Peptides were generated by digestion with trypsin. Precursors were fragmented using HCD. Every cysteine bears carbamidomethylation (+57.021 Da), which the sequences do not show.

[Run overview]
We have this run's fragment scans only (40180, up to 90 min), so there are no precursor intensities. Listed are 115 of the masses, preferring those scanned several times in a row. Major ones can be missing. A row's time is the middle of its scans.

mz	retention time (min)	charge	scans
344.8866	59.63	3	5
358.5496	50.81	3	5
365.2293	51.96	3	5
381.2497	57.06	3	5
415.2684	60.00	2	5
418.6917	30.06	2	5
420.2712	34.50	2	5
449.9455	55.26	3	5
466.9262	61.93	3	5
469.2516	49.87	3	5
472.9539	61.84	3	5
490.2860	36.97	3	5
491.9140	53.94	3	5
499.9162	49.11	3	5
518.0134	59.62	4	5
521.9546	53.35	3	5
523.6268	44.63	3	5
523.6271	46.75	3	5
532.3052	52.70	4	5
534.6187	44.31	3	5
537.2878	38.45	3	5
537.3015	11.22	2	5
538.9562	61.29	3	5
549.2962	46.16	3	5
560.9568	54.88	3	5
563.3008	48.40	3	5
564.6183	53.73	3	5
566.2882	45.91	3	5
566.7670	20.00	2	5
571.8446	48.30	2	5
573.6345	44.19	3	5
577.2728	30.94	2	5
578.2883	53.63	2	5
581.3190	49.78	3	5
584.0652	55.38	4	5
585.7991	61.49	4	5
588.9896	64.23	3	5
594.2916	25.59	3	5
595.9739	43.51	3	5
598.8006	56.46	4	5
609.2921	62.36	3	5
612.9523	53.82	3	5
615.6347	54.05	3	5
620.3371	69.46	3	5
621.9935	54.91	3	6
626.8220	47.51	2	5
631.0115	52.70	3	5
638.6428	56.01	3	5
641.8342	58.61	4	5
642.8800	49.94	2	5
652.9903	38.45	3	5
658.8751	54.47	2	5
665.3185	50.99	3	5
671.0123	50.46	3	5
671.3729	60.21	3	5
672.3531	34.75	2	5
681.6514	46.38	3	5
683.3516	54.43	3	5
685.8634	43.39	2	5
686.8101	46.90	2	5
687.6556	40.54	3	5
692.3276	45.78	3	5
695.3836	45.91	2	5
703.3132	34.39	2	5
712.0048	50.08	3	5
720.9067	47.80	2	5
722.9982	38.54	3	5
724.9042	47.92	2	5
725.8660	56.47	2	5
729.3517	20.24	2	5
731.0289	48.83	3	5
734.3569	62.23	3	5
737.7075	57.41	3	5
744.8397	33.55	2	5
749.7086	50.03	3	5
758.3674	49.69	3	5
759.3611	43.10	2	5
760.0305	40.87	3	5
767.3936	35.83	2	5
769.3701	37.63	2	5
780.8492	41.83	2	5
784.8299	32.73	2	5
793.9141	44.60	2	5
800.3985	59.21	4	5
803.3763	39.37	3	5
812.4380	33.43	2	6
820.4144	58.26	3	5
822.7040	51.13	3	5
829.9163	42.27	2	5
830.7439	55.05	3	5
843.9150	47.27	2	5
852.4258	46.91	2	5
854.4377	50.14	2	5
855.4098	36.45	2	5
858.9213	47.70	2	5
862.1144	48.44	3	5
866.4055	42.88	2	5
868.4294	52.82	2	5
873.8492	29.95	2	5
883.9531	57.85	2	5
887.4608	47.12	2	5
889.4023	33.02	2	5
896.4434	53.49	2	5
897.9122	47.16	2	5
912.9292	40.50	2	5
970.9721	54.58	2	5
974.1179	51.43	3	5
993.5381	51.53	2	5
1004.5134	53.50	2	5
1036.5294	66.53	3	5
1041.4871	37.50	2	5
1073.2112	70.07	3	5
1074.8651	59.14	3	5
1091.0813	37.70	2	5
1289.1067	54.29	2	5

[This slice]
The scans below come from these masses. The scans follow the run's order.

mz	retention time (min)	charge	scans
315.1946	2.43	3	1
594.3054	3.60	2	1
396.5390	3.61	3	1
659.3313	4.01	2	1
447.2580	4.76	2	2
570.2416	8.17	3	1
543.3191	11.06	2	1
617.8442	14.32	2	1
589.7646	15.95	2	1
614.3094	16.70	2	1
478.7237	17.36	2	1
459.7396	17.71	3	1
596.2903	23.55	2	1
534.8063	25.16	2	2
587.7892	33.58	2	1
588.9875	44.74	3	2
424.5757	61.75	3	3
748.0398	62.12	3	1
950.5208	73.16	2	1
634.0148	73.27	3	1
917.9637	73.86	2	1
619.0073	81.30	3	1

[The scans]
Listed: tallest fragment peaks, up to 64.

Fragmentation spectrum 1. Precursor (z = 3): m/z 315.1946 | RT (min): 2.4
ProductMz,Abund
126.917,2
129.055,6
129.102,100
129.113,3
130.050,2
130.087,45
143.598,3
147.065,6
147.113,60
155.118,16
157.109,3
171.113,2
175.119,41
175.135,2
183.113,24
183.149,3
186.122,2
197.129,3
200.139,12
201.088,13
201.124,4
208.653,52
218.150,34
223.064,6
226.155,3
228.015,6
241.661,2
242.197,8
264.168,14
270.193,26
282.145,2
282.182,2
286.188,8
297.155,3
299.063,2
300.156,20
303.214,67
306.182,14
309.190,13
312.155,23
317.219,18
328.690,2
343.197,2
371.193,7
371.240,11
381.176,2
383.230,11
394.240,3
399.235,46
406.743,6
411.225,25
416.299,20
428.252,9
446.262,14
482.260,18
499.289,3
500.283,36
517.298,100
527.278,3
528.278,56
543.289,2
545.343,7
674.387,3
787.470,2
Best hit: RLEELRK
Match probability: 85%
Other candidates: RLEEIKR 10%
Marked peaks, taking the likeliest candidate:
| m/z | ion |
|---|---|
| 147.113 | y1 |
| 303.214 | y2 |
| 416.299 | y3 |
| 208.653 | y3 2+ |
| 545.343 | y4 |
| 674.387 | y5 |
| 787.470 | y6 |
| 394.240 | y6 2+ |
| 270.193 | b2 |
| 399.235 | b3 |
| 528.278 | b4 |
| 129.102 | y1-H2O |
| 130.087 | y1-NH3 |
| 286.188 | y2-NH3 |
| 143.598 | y2-NH3 2+ |
| 200.139 | y3-NH3 2+ |
| 264.168 | y4-H2O 2+ |
| 328.690 | y5-H2O 2+ |
| 129.113 | a1 |
| 242.197 | a2 |
| 371.240 | a3 |
| 500.283 | a4 |
| 309.190 | prec-H2O 3+ |

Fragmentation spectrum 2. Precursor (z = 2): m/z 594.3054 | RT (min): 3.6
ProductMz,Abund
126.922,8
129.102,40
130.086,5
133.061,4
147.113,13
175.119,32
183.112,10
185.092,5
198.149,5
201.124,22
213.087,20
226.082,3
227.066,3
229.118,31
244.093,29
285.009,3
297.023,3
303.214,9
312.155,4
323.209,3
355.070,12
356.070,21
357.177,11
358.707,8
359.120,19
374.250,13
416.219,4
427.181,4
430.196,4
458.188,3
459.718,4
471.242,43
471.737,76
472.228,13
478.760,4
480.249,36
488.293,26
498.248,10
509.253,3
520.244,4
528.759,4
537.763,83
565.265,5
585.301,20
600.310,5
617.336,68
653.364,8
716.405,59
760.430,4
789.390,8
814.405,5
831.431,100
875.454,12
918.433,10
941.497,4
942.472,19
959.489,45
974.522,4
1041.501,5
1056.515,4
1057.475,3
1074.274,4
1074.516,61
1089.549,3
Best hit: IDQDVENAKR
Match probability: 99%
Marked peaks:
| m/z | ion |
|---|---|
| 175.119 | y1 |
| 303.214 | y2 |
| 374.250 | y3 |
| 488.293 | y4 |
| 617.336 | y5 |
| 716.405 | y6 |
| 358.707 | y6 2+ |
| 831.431 | y7 |
| 416.219 | y7 2+ |
| 959.489 | y8 |
| 480.249 | y8 2+ |
| 1074.516 | y9 |
| 537.763 | y9 2+ |
| 229.118 | b2 |
| 357.177 | b3 |
| 600.310 | y5-NH3 |
| 814.405 | y7-NH3 |
| 942.472 | y8-NH3 |
| 471.242 | y8-H2O 2+ |
| 471.737 | y8-NH3 2+ |
| 1056.515 | y9-H2O |
| 528.759 | y9-H2O 2+ |
| 201.124 | a2 |
| 585.301 | prec-H2O 2+ |
| 244.093 | internal-DQ |
| 359.120 | internal-DQD |
| 458.188 | internal-DQDV |

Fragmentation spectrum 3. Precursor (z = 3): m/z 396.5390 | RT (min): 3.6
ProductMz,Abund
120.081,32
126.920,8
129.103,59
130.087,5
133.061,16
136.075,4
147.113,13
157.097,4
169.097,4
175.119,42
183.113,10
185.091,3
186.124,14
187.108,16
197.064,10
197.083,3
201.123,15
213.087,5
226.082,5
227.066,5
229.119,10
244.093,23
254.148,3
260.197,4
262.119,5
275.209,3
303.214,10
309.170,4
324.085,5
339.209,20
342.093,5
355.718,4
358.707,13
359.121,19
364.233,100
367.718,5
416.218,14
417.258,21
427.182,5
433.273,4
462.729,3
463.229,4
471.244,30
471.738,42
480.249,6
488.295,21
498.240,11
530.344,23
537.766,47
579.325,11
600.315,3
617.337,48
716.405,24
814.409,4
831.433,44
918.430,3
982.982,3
The same neutral mass as scan 2, in a different charge state and at about the same time. Shared peaks include that scan's y4, y5, y6, y6 2+, y7, y7 2+, y8 2+ and y9 2+.
Best hit: IDQDVENAKR
Match probability: 99%
Marked peaks:
| m/z | ion |
|---|---|
| 175.119 | y1 |
| 303.214 | y2 |
| 488.295 | y4 |
| 617.337 | y5 |
| 309.170 | y5 2+ |
| 716.405 | y6 |
| 358.707 | y6 2+ |
| 831.433 | y7 |
| 416.218 | y7 2+ |
| 480.249 | y8 2+ |
| 537.766 | y9 2+ |
| 229.119 | b2 |
| 600.315 | y5-NH3 |
| 814.409 | y7-NH3 |
| 471.244 | y8-H2O 2+ |
| 471.738 | y8-NH3 2+ |
| 498.240 | b9-H2O 2+ |
| 201.123 | a2 |
| 244.093 | internal-DQ |
| 359.121 | internal-DQD |

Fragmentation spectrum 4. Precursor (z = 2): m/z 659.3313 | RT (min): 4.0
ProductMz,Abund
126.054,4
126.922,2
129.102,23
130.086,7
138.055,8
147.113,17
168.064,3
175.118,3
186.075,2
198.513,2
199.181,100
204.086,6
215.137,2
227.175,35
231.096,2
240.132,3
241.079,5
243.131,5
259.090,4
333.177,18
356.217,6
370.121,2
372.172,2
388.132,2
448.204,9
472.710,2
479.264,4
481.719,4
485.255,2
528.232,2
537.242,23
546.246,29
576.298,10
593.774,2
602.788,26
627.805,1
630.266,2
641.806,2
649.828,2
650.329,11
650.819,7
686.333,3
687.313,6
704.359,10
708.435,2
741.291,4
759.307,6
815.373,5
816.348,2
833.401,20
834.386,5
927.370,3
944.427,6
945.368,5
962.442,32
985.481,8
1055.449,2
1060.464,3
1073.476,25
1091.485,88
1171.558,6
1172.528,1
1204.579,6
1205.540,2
Best hit: LIEEEQKDGEK
Match probability: 99%
Marked peaks:
| m/z | ion |
|---|---|
| 147.113 | y1 |
| 333.177 | y3 |
| 448.204 | y4 |
| 576.298 | y5 |
| 704.359 | y6 |
| 833.401 | y7 |
| 962.442 | y8 |
| 481.719 | y8 2+ |
| 1091.485 | y9 |
| 546.246 | y9 2+ |
| 1204.579 | y10 |
| 602.788 | y10 2+ |
| 227.175 | b2 |
| 356.217 | b3 |
| 985.481 | b8 |
| 1171.558 | b10 |
| 129.102 | y1-H2O |
| 130.086 | y1-NH3 |
| 944.427 | y8-H2O |
| 1073.476 | y9-H2O |
| 537.242 | y9-H2O 2+ |
| 199.181 | a2 |
| 650.329 | prec-H2O 2+ |
| 650.819 | prec-NH3 2+ |
| 231.096 | internal-EE-CO |
| 259.090 | internal-EE |
| 388.132 | internal-EEE |

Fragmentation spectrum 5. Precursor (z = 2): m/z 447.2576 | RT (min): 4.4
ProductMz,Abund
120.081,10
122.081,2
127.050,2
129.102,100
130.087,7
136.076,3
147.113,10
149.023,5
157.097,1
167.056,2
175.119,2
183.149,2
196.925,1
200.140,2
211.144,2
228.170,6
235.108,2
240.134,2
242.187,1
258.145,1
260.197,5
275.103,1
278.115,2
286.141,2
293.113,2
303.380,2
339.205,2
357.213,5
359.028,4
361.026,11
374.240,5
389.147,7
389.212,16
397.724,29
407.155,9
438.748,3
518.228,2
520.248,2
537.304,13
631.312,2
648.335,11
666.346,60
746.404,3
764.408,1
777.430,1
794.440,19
Best hit: VKEYNLK
Match probability: 99%
Marked peaks:
| m/z | ion |
|---|---|
| 147.113 | y1 |
| 260.197 | y2 |
| 374.240 | y3 |
| 537.304 | y4 |
| 666.346 | y5 |
| 794.440 | y6 |
| 397.724 | y6 2+ |
| 228.170 | b2 |
| 357.213 | b3 |
| 129.102 | y1-H2O |
| 130.087 | y1-NH3 |
| 242.187 | y2-H2O |
| 648.335 | y5-H2O |
| 389.212 | y6-NH3 2+ |
| 211.144 | b2-NH3 |
| 339.205 | b3-H2O |
| 438.748 | prec-NH3 2+ |
| 240.134 | internal-KE-H2O |
| 258.145 | internal-KE |
| 275.103 | internal-EY-H2O |
| 278.115 | internal-YN |
| 293.113 | internal-EY |
| 389.147 | internal-EYN-H2O |
| 407.155 | internal-EYN |
| 136.076 | Imm-Y |

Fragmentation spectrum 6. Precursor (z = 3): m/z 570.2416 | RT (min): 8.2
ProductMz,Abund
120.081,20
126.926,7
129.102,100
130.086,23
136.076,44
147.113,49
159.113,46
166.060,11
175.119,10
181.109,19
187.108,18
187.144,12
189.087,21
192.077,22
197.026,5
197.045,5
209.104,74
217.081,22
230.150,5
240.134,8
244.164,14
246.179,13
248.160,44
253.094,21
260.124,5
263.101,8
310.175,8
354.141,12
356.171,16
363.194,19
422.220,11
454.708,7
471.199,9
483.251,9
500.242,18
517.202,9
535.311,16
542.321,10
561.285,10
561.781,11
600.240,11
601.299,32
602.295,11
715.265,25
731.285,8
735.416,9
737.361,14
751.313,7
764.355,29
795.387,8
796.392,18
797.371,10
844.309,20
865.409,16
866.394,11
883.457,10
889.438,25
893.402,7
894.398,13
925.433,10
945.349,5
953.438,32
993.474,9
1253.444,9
Best hit: AHFDEDETYTHDTK
Match probability: 99%
Marked peaks:
| m/z | ion |
|---|---|
| 147.113 | y1 |
| 248.160 | y2 |
| 363.194 | y3 |
| 500.242 | y4 |
| 601.299 | y5 |
| 764.355 | y6 |
| 865.409 | y7 |
| 209.104 | b2 |
| 356.171 | b3 |
| 471.199 | b4 |
| 600.240 | b5 |
| 715.265 | b6 |
| 844.309 | b7 |
| 945.349 | b8 |
| 731.285 | b12 2+ |
| 129.102 | y1-H2O |
| 130.086 | y1-NH3 |
| 230.150 | y2-H2O |
| 181.109 | a2 |
| 189.087 | internal-DT-CO |
| 217.081 | internal-DT |
| 253.094 | internal-HD |
| 263.101 | internal-FD |
| 354.141 | internal-THD |
| 517.202 | internal-YTHD |
| 120.081 | Imm-F |
| 136.076 | Imm-Y |

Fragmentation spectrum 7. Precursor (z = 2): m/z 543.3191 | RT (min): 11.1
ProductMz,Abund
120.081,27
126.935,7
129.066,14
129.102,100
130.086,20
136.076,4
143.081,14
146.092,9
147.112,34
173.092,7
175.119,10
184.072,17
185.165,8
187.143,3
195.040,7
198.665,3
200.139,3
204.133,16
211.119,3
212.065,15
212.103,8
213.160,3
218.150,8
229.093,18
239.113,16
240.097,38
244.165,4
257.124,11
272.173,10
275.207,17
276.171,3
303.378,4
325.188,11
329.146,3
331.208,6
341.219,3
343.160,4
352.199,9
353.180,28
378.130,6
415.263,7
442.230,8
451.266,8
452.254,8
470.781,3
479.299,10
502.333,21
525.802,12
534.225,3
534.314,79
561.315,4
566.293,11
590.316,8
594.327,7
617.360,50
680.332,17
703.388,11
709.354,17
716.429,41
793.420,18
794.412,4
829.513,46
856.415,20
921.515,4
Best hit: QQLVDNLKK
Match probability: 99%
Marked peaks:
| m/z | ion |
|---|---|
| 147.112 | y1 |
| 275.207 | y2 |
| 502.333 | y4 |
| 617.360 | y5 |
| 716.429 | y6 |
| 829.513 | y7 |
| 415.263 | y7 2+ |
| 257.124 | b2 |
| 129.102 | y1-H2O |
| 130.086 | y1-NH3 |
| 470.781 | y8-NH3 2+ |
| 239.113 | b2-H2O |
| 240.097 | b2-NH3 |
| 352.199 | b3-H2O |
| 353.180 | b3-NH3 |
| 451.266 | b4-H2O |
| 452.254 | b4-NH3 |
| 566.293 | b5-H2O |
| 680.332 | b6-H2O |
| 793.420 | b7-H2O |
| 921.515 | b8-H2O |
| 534.314 | prec-H2O 2+ |
| 185.165 | internal-LV-CO |
| 213.160 | internal-LV |
| 329.146 | internal-VDN |
| 341.219 | internal-QLV |
| 343.160 | internal-DNL |
| 442.230 | internal-LVDN |

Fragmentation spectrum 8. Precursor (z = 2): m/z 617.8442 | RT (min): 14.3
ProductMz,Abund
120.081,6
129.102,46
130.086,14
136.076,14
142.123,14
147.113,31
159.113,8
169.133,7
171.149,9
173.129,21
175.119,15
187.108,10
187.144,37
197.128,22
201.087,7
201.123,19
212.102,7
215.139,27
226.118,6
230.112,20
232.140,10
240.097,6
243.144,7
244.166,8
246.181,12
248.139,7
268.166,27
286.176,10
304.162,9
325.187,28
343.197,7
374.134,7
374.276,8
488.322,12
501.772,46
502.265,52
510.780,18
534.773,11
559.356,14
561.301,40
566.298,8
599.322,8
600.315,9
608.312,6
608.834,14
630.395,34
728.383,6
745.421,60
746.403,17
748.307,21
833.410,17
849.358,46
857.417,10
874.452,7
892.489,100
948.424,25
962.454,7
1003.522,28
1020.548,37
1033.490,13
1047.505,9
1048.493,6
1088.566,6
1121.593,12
Best hit: LTQFDAANKVK
Match probability: 99%
Marked peaks:
| m/z | ion |
|---|---|
| 147.113 | y1 |
| 246.181 | y2 |
| 374.276 | y3 |
| 488.322 | y4 |
| 559.356 | y5 |
| 630.395 | y6 |
| 745.421 | y7 |
| 892.489 | y8 |
| 1020.548 | y9 |
| 510.780 | y9 2+ |
| 1121.593 | y10 |
| 561.301 | y10 2+ |
| 215.139 | b2 |
| 343.197 | b3 |
| 1088.566 | b10 |
| 129.102 | y1-H2O |
| 130.086 | y1-NH3 |
| 1003.522 | y9-NH3 |
| 501.772 | y9-H2O 2+ |
| 502.265 | y9-NH3 2+ |
| 197.128 | b2-H2O |
| 325.187 | b3-H2O |
| 187.144 | a2 |
| 608.834 | prec-H2O 2+ |
| 212.102 | internal-TQ-H2O |
| 230.112 | internal-TQ |
| 243.144 | internal-NK |
| 120.081 | Imm-F |

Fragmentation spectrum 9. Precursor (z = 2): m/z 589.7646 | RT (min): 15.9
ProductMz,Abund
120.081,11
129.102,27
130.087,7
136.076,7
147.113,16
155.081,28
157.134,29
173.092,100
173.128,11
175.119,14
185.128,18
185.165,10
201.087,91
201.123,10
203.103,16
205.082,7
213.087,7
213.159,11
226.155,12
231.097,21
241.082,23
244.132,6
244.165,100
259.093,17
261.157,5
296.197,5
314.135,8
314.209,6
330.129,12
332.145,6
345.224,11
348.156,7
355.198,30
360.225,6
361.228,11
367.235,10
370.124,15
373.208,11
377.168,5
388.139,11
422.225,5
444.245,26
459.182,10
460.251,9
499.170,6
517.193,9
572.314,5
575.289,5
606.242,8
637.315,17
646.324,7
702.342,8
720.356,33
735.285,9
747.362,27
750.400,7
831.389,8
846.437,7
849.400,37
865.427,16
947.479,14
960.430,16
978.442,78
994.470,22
Best hit: AEEEEFAEPK
Match probability: 99%
Marked peaks:
| m/z | ion |
|---|---|
| 147.113 | y1 |
| 244.165 | y2 |
| 373.208 | y3 |
| 444.245 | y4 |
| 720.356 | y6 |
| 849.400 | y7 |
| 978.442 | y8 |
| 201.087 | b2 |
| 330.129 | b3 |
| 735.285 | b6 |
| 129.102 | y1-H2O |
| 130.087 | y1-NH3 |
| 226.155 | y2-H2O |
| 355.198 | y3-H2O |
| 702.342 | y6-H2O |
| 831.389 | y7-H2O |
| 960.430 | y8-H2O |
| 173.092 | a2 |
| 231.097 | internal-EE-CO |
| 241.082 | internal-EE-H2O |
| 259.093 | internal-EE |
| 348.156 | internal-EFA |
| 120.081 | Imm-F |

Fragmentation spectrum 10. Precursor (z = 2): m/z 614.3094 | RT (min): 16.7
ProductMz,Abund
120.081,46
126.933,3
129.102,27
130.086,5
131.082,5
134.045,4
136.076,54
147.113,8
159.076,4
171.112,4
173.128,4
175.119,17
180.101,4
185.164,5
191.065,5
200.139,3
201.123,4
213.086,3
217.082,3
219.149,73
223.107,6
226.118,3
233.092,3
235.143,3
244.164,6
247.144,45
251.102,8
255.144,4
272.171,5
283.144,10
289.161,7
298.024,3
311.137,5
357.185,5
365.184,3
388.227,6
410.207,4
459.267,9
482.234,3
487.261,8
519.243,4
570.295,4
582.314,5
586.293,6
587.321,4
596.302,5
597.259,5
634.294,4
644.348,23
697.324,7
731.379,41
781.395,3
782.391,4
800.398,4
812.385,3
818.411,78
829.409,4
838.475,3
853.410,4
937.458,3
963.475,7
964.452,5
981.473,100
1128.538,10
Best hit: VFYSSGQAVNR
Match probability: 99%
Marked peaks:
| m/z | ion |
|---|---|
| 175.119 | y1 |
| 289.161 | y2 |
| 388.227 | y3 |
| 459.267 | y4 |
| 587.321 | y5 |
| 644.348 | y6 |
| 731.379 | y7 |
| 818.411 | y8 |
| 981.473 | y9 |
| 1128.538 | y10 |
| 247.144 | b2 |
| 410.207 | b3 |
| 570.295 | y5-NH3 |
| 357.185 | y7-H2O 2+ |
| 800.398 | y8-H2O |
| 964.452 | y9-NH3 |
| 482.234 | y9-H2O 2+ |
| 219.149 | a2 |
| 171.112 | internal-AV |
| 223.107 | internal-YS-CO |
| 233.092 | internal-YS-H2O |
| 251.102 | internal-YS |
| 283.144 | internal-FY-CO |
| 311.137 | internal-FY |
| 120.081 | Imm-F |
| 136.076 | Imm-Y |

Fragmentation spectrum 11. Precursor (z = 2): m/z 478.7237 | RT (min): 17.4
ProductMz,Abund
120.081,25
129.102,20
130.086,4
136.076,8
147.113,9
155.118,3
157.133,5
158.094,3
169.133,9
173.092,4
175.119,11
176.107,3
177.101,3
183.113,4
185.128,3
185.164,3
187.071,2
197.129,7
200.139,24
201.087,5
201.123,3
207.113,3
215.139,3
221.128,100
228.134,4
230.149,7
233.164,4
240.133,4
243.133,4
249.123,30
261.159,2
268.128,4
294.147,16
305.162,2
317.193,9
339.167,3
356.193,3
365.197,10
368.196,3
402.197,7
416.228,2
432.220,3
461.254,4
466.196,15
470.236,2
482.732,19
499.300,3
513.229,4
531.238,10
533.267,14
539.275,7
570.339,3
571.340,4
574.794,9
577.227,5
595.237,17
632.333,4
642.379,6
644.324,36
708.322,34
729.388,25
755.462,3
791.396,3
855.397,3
Best hit: TFLEGDM(ox)K
Match probability: 99%
Marked peaks:
| m/z | ion |
|---|---|
| 147.113 | y1 |
| 294.147 | y2 |
| 466.196 | y4 |
| 595.237 | y5 |
| 708.322 | y6 |
| 855.397 | y7 |
| 249.123 | b2 |
| 129.102 | y1-H2O |
| 130.086 | y1-NH3 |
| 230.149 | y2-CH4SO |
| 402.197 | y4-CH4SO |
| 531.238 | y5-CH4SO |
| 577.227 | y5-H2O |
| 644.324 | y6-CH4SO |
| 791.396 | y7-CH4SO |
| 221.128 | a2 |
| 187.071 | internal-EG |
| 215.139 | internal-LE-CO |
| 233.164 | internal-FL-CO |
| 243.133 | internal-LE |
| 261.159 | internal-FL |
| 120.081 | Imm-F |

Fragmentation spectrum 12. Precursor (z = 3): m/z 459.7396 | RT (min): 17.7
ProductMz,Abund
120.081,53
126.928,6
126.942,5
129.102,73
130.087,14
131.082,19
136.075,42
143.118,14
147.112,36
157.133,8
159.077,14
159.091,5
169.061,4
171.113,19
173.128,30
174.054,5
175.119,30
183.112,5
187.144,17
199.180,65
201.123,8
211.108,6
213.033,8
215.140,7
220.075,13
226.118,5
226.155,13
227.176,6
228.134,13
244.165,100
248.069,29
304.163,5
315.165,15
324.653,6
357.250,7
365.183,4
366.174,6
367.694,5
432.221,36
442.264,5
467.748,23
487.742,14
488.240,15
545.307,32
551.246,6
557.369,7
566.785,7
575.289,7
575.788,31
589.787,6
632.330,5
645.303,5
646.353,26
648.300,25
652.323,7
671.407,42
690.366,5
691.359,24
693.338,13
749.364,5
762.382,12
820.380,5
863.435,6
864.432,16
Best hit: no reliable match

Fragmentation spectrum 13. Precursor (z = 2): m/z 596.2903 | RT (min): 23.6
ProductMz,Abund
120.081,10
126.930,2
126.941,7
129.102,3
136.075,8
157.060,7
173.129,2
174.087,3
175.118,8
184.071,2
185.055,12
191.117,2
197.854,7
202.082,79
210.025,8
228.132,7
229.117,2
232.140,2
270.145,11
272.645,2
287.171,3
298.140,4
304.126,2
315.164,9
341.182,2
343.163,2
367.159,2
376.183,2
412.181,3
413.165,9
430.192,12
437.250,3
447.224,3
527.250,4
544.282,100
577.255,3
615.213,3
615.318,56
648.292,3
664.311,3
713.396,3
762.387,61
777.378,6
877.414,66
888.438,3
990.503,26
Best hit: SNLDFAPSQGR
Match probability: 99%
Marked peaks:
| m/z | ion |
|---|---|
| 175.118 | y1 |
| 232.140 | y2 |
| 447.224 | y4 |
| 544.282 | y5 |
| 272.645 | y5 2+ |
| 615.318 | y6 |
| 762.387 | y7 |
| 877.414 | y8 |
| 990.503 | y9 |
| 202.082 | b2 |
| 315.164 | b3 |
| 430.192 | b4 |
| 577.255 | b5 |
| 648.292 | b6 |
| 527.250 | y5-NH3 |
| 184.071 | b2-H2O |
| 185.055 | b2-NH3 |
| 298.140 | b3-NH3 |
| 412.181 | b4-H2O |
| 413.165 | b4-NH3 |
| 174.087 | a2 |
| 287.171 | a3 |
| 228.132 | internal-NL |
| 229.117 | internal-LD |
| 343.163 | internal-NLD |
| 376.183 | internal-LDF |
| 120.081 | Imm-F |

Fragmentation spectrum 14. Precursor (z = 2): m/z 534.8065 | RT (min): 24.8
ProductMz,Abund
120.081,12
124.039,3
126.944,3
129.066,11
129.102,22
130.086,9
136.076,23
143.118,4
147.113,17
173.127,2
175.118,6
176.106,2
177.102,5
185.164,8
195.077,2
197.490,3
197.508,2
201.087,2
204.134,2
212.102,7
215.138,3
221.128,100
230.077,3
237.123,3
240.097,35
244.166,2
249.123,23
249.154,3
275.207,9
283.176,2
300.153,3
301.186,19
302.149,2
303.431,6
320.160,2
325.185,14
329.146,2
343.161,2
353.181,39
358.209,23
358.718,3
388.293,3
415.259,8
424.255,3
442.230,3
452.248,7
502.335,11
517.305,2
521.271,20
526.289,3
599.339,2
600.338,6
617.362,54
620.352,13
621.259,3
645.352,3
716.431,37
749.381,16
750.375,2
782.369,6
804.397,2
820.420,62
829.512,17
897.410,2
Compared with scan 7, this peptide measures about 17.03 Da lighter. The peaks in common include that scan's y1, y2, y4, y5, y6, y7 and y7 2+. Moved by the same mass: scan 7's b2 to 240.097.
Best hit: (pyro)-QQLVDNLKK
Match probability: 99%
Marked peaks:
| m/z | ion |
|---|---|
| 147.113 | y1 |
| 275.207 | y2 |
| 388.293 | y3 |
| 502.335 | y4 |
| 617.362 | y5 |
| 716.431 | y6 |
| 358.718 | y6 2+ |
| 829.512 | y7 |
| 415.259 | y7 2+ |
| 240.097 | b2 |
| 353.181 | b3 |
| 452.248 | b4 |
| 129.102 | y1-H2O |
| 130.086 | y1-NH3 |
| 600.338 | y5-NH3 |
| 212.102 | a2 |
| 325.185 | a3 |
| 424.255 | a4 |
| 526.289 | prec-NH3 2+ |
| 329.146 | internal-VDN |
| 343.161 | internal-DNL |
| 442.230 | internal-LVDN |
Probably co-isolated: TFAEVYGPGK/2 at m/z 534.77, with y2 204.134, b2 249.123, y3 301.186, b3 320.160, y4 358.209, y5 521.271, y7 749.381, y8 820.420

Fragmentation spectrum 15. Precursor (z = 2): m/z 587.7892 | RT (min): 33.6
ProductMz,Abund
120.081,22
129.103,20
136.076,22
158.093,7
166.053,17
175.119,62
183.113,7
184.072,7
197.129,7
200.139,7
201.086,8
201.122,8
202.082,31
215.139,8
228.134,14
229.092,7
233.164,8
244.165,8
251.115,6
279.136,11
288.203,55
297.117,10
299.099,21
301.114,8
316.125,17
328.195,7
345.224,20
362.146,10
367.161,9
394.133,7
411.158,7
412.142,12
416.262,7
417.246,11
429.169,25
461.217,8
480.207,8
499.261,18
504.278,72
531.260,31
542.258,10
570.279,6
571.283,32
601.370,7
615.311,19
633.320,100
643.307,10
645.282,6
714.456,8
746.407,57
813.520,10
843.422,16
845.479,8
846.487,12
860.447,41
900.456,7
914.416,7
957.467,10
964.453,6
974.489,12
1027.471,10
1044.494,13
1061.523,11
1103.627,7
Best hit: (ac)-ASNNLESEIR
Match probability: 99%
Marked peaks:
| m/z | ion |
|---|---|
| 175.119 | y1 |
| 288.203 | y2 |
| 417.246 | y3 |
| 504.278 | y4 |
| 633.320 | y5 |
| 746.407 | y6 |
| 860.447 | y7 |
| 974.489 | y8 |
| 1061.523 | y9 |
| 531.260 | y9 2+ |
| 201.086 | b2 |
| 429.169 | b4 |
| 542.258 | b5 |
| 158.093 | y1-NH3 |
| 615.311 | y5-H2O |
| 843.422 | y7-NH3 |
| 957.467 | y8-NH3 |
| 1044.494 | y9-NH3 |
| 297.117 | b3-H2O |
| 411.158 | b4-H2O |
| 184.072 | internal-SN-H2O |
| 200.139 | internal-NL-CO |
| 202.082 | internal-SN |
| 228.134 | internal-NL |
| 229.092 | internal-NN |
| 316.125 | internal-SNN |

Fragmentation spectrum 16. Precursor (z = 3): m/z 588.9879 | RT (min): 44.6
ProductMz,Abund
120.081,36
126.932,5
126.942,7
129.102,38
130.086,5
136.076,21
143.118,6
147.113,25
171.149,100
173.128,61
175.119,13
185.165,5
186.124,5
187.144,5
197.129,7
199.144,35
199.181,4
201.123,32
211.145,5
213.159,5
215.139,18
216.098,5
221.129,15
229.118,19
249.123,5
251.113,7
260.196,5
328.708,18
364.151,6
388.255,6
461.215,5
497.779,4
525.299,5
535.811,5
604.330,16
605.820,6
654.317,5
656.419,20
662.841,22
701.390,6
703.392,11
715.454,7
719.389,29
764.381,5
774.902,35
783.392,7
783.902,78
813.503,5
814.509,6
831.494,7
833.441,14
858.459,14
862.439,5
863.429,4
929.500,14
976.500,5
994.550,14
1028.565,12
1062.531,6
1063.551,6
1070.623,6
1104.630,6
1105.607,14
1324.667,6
Best hit: VVELNSEYKVTDQIK
Match probability: 90%
Marked peaks:
| m/z | ion |
|---|---|
| 147.113 | y1 |
| 260.196 | y2 |
| 388.255 | y3 |
| 604.330 | y5 |
| 703.392 | y6 |
| 831.494 | y7 |
| 994.550 | y8 |
| 497.779 | y8 2+ |
| 605.820 | y10 2+ |
| 1324.667 | y11 |
| 662.841 | y11 2+ |
| 719.389 | y12 2+ |
| 783.902 | y13 2+ |
| 833.441 | y14 2+ |
| 199.144 | b2 |
| 1062.531 | b9 |
| 129.102 | y1-H2O |
| 130.086 | y1-NH3 |
| 654.317 | y11-NH3 2+ |
| 774.902 | y13-H2O 2+ |
| 171.149 | a2 |
| 173.128 | internal-VT-CO |
| 201.123 | internal-VT |
| 229.118 | internal-VE |
| 136.076 | Imm-Y |

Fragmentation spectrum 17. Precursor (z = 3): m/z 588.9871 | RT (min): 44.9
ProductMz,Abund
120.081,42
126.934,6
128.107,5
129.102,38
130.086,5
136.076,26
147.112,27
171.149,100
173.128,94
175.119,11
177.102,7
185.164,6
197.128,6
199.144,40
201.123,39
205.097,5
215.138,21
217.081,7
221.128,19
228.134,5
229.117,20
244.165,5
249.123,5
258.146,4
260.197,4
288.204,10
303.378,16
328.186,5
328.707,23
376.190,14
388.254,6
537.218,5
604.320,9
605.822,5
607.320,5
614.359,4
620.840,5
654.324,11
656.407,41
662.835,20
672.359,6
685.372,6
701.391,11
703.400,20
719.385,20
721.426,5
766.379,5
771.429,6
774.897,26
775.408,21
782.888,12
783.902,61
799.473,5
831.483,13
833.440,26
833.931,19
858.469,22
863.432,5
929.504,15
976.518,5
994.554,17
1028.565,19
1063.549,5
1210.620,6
Same precursor as scan 16 and at about the same time. The peaks in common include that scan's y6, y7, y8, y10 2+, y11 2+, y12 2+, y13 2+ and y14 2+.
Best hit: VVELNSEYKVTDQIK
Match probability: 99%
Marked peaks:
| m/z | ion |
|---|---|
| 147.112 | y1 |
| 260.197 | y2 |
| 388.254 | y3 |
| 604.320 | y5 |
| 703.400 | y6 |
| 831.483 | y7 |
| 994.554 | y8 |
| 1210.620 | y10 |
| 605.822 | y10 2+ |
| 662.835 | y11 2+ |
| 719.385 | y12 2+ |
| 783.902 | y13 2+ |
| 833.440 | y14 2+ |
| 199.144 | b2 |
| 328.186 | b3 |
| 129.102 | y1-H2O |
| 130.086 | y1-NH3 |
| 654.324 | y11-NH3 2+ |
| 774.897 | y13-H2O 2+ |
| 171.149 | a2 |
| 173.128 | internal-VT-CO |
| 201.123 | internal-VT |
| 217.081 | internal-SE |
| 228.134 | internal-LN |
| 229.117 | internal-VE |
| 136.076 | Imm-Y |

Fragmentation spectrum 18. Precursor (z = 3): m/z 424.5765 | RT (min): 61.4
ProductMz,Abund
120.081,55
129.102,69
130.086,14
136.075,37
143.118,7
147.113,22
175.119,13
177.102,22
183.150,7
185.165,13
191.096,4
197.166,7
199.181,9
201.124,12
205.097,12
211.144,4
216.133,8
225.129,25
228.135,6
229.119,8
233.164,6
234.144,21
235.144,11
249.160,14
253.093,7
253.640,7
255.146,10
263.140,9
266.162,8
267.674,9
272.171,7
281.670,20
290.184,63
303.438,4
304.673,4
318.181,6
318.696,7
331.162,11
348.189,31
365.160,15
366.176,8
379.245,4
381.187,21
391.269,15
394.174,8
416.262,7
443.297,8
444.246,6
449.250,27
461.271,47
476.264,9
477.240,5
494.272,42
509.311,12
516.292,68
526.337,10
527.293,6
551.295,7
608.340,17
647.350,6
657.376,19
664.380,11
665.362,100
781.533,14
Best hit: KHDLIGFLNSK
Match probability: 99%
Marked peaks:
| m/z | ion |
|---|---|
| 147.113 | y1 |
| 234.144 | y2 |
| 348.189 | y3 |
| 461.271 | y4 |
| 608.340 | y5 |
| 304.673 | y5 2+ |
| 665.362 | y6 |
| 266.162 | b2 |
| 381.187 | b3 |
| 191.096 | b3 2+ |
| 494.272 | b4 |
| 664.380 | b6 |
| 129.102 | y1-H2O |
| 130.086 | y1-NH3 |
| 216.133 | y2-H2O |
| 331.162 | y3-NH3 |
| 444.246 | y4-NH3 |
| 476.264 | b4-H2O |
| 477.240 | b4-NH3 |
| 647.350 | b6-NH3 |
| 177.102 | internal-GF-CO |
| 201.124 | internal-DL-CO |
| 205.097 | internal-GF |
| 228.135 | internal-LN |
| 229.119 | internal-DL |
| 253.093 | internal-HD |
| 318.181 | internal-IGF |
| 366.176 | internal-HDL |
| 120.081 | Imm-F |

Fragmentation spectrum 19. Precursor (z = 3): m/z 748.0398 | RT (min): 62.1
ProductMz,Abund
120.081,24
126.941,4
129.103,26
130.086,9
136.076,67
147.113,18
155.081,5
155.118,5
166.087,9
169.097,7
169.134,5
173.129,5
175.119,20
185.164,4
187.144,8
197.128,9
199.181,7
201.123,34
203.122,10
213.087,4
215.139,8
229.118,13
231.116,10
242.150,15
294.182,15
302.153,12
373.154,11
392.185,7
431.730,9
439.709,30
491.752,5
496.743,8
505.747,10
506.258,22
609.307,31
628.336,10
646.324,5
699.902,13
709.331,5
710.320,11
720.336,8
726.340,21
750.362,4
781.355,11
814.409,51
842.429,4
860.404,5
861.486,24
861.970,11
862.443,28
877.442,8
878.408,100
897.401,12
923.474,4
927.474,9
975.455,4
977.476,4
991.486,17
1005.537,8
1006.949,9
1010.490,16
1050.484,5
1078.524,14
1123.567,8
Best hit: IM(ox)KEEYSILQLPAGM(ox)PDFK
Match probability: 99%
Marked peaks:
| m/z | ion |
|---|---|
| 147.113 | y1 |
| 294.182 | y2 |
| 506.258 | y4 |
| 710.320 | y6 |
| 781.355 | y7 |
| 878.408 | y8 |
| 439.709 | y8 2+ |
| 991.486 | y9 |
| 897.401 | b7 |
| 1010.490 | b8 |
| 505.747 | b8 2+ |
| 1123.567 | b9 |
| 129.103 | y1-H2O |
| 130.086 | y1-NH3 |
| 392.185 | y3-NH3 |
| 646.324 | y6-CH4SO |
| 814.409 | y8-CH4SO |
| 860.404 | y8-H2O |
| 197.128 | b2-CH4SO |
| 496.743 | b8-H2O 2+ |
| 169.097 | internal-PA |
| 173.129 | internal-SI-CO |
| 201.123 | internal-SI |
| 213.087 | internal-PD |
| 242.150 | internal-LQ |
| 373.154 | internal-PAGM(ox) |
| 120.081 | Imm-F |
| 136.076 | Imm-Y |

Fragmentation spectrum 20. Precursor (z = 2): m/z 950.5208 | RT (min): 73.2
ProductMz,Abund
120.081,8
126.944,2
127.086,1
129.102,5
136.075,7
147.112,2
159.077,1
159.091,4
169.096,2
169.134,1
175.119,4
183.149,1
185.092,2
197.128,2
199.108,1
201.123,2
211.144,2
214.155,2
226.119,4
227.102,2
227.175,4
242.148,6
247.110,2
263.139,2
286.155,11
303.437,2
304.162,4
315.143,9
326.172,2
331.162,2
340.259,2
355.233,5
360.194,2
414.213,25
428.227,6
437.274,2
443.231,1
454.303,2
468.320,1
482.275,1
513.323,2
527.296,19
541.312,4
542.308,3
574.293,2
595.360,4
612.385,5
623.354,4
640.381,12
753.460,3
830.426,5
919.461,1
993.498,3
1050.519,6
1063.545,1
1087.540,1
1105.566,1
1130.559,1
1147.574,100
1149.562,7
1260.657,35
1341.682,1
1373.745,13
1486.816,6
Best hit: VWQLILPGYGLGAVEER
Match probability: 99%
Marked peaks:
| m/z | ion |
|---|---|
| 175.119 | y1 |
| 304.162 | y2 |
| 993.498 | y9 |
| 1050.519 | y10 |
| 1147.574 | y11 |
| 574.293 | y11 2+ |
| 1260.657 | y12 |
| 1373.745 | y13 |
| 1486.816 | y14 |
| 286.155 | b2 |
| 414.213 | b3 |
| 527.296 | b4 |
| 640.381 | b5 |
| 753.460 | b6 |
| 623.354 | b5-NH3 |
| 612.385 | a5 |
| 183.149 | internal-LP-CO |
| 211.144 | internal-LP |
| 214.155 | internal-QL-CO |
| 227.175 | internal-LI |
| 242.148 | internal-QL |
| 315.143 | internal-WQ |
| 340.259 | internal-LIL |
| 355.233 | internal-QLI |
| 428.227 | internal-WQL |
| 468.320 | internal-QLIL |
| 541.312 | internal-WQLI |
| 136.075 | Imm-Y |
| 159.091 | Imm-W |

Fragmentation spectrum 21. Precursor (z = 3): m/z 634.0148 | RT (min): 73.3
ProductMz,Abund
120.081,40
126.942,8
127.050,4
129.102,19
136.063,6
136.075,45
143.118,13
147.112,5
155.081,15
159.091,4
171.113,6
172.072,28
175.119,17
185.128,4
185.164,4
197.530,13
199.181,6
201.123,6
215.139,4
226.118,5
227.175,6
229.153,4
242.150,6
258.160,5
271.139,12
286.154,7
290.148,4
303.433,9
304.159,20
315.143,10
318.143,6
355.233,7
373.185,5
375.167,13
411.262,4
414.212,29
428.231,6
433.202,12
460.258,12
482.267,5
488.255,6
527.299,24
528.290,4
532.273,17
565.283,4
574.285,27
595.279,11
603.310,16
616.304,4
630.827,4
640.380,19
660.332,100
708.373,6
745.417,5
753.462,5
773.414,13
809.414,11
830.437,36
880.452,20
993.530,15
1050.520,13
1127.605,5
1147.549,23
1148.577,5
Same neutral mass as scan 20, at another charge and at about the same time. The peaks in common include scan 20's b3, b4, b5, b6, y1, y2, y10 and y11 2+.
Best hit: VWQLILPGYGLGAVEER
Match probability: 99%
Marked peaks:
| m/z | ion |
|---|---|
| 175.119 | y1 |
| 304.159 | y2 |
| 433.202 | y3 |
| 532.273 | y4 |
| 603.310 | y5 |
| 660.332 | y6 |
| 773.414 | y7 |
| 830.437 | y8 |
| 1050.520 | y10 |
| 574.285 | y11 2+ |
| 630.827 | y12 2+ |
| 286.154 | b2 |
| 414.212 | b3 |
| 527.299 | b4 |
| 640.380 | b5 |
| 753.462 | b6 |
| 1127.605 | b10 |
| 488.255 | y9-H2O 2+ |
| 565.283 | y11-H2O 2+ |
| 258.160 | a2 |
| 143.118 | internal-GL-CO |
| 155.081 | internal-PG |
| 171.113 | internal-GL |
| 199.181 | internal-LI-CO |
| 227.175 | internal-LI |
| 242.150 | internal-QL |
| 315.143 | internal-WQ |
| 318.143 | internal-PGY |
| 355.233 | internal-QLI |
| 375.167 | internal-PGYG |
| 428.231 | internal-WQL |
| 136.075 | Imm-Y |
| 159.091 | Imm-W |

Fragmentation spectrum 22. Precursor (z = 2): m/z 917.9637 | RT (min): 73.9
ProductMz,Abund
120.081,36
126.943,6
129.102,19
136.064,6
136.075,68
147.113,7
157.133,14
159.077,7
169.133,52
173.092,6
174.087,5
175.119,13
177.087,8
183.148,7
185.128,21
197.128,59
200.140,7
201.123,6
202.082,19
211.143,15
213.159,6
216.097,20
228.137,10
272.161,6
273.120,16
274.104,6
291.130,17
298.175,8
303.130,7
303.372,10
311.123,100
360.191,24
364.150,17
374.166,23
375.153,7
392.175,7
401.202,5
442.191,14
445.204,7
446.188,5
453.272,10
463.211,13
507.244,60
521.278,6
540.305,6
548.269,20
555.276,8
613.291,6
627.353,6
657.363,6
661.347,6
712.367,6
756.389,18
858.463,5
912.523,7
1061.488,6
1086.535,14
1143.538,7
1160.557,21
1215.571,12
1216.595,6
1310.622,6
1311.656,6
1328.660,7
Best hit: SPLLESFPNTELPVYE
Match probability: 60%
Marked peaks:
| m/z | ion |
|---|---|
| 311.123 | y2 |
| 507.244 | y4 |
| 298.175 | b3 |
| 540.305 | b5 |
| 1086.535 | b10 |
| 1215.571 | b11 |
| 1328.660 | b12 |
| 392.175 | y3-H2O |
| 756.389 | b7-H2O |
| 1311.656 | b12-NH3 |
| 360.191 | internal-PVY |
| 364.150 | internal-ESF |
| 442.191 | internal-PNTE |
| 453.272 | internal-PLLE |
| 555.276 | internal-PNTEL |
| 120.081 | Imm-F |
| 136.075 | Imm-Y |

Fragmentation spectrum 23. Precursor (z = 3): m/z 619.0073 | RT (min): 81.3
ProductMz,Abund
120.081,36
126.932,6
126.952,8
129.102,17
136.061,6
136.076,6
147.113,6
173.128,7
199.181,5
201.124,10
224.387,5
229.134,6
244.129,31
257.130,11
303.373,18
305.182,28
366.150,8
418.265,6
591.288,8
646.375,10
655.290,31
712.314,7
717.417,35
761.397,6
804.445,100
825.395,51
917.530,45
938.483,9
Best hit: FAM(ox)FAAIGIISADLLTGK
Match probability: 99%
Marked peaks:
| m/z | ion |
|---|---|
| 147.113 | y1 |
| 305.182 | y3 |
| 418.265 | y4 |
| 646.375 | y6 |
| 717.417 | y7 |
| 804.445 | y8 |
| 917.530 | y9 |
| 366.150 | b3 |
| 655.290 | b6 |
| 825.395 | b8 |
| 938.483 | b9 |
| 129.102 | y1-H2O |
| 201.124 | y4-NH3 2+ |
| 761.397 | b8-CH4SO |
| 120.081 | Imm-F |

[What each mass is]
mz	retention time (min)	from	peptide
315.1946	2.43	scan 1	RLEELRK
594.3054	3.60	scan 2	IDQDVENAKR
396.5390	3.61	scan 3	IDQDVENAKR
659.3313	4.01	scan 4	LIEEEQKDGEK
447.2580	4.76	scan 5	VKEYNLK
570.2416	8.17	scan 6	AHFDEDETYTHDTK
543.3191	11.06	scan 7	QQLVDNLKK
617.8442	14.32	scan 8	LTQFDAANKVK
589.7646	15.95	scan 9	AEEEEFAEPK
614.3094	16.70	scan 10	VFYSSGQAVNR
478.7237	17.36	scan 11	TFLEGDM(ox)K
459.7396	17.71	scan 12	unlabelled
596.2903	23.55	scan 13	SNLDFAPSQGR
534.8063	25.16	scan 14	(pyro)-QQLVDNLKK
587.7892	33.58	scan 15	(ac)-ASNNLESEIR
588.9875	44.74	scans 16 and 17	VVELNSEYKVTDQIK
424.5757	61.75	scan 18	KHDLIGFLNSK
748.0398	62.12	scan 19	IM(ox)KEEYSILQLPAGM(ox)PDFK
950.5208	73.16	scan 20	VWQLILPGYGLGAVEER
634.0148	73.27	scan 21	VWQLILPGYGLGAVEER
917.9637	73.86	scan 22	SPLLESFPNTELPVYE (uncertain)
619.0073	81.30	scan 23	FAM(ox)FAAIGIISADLLTGK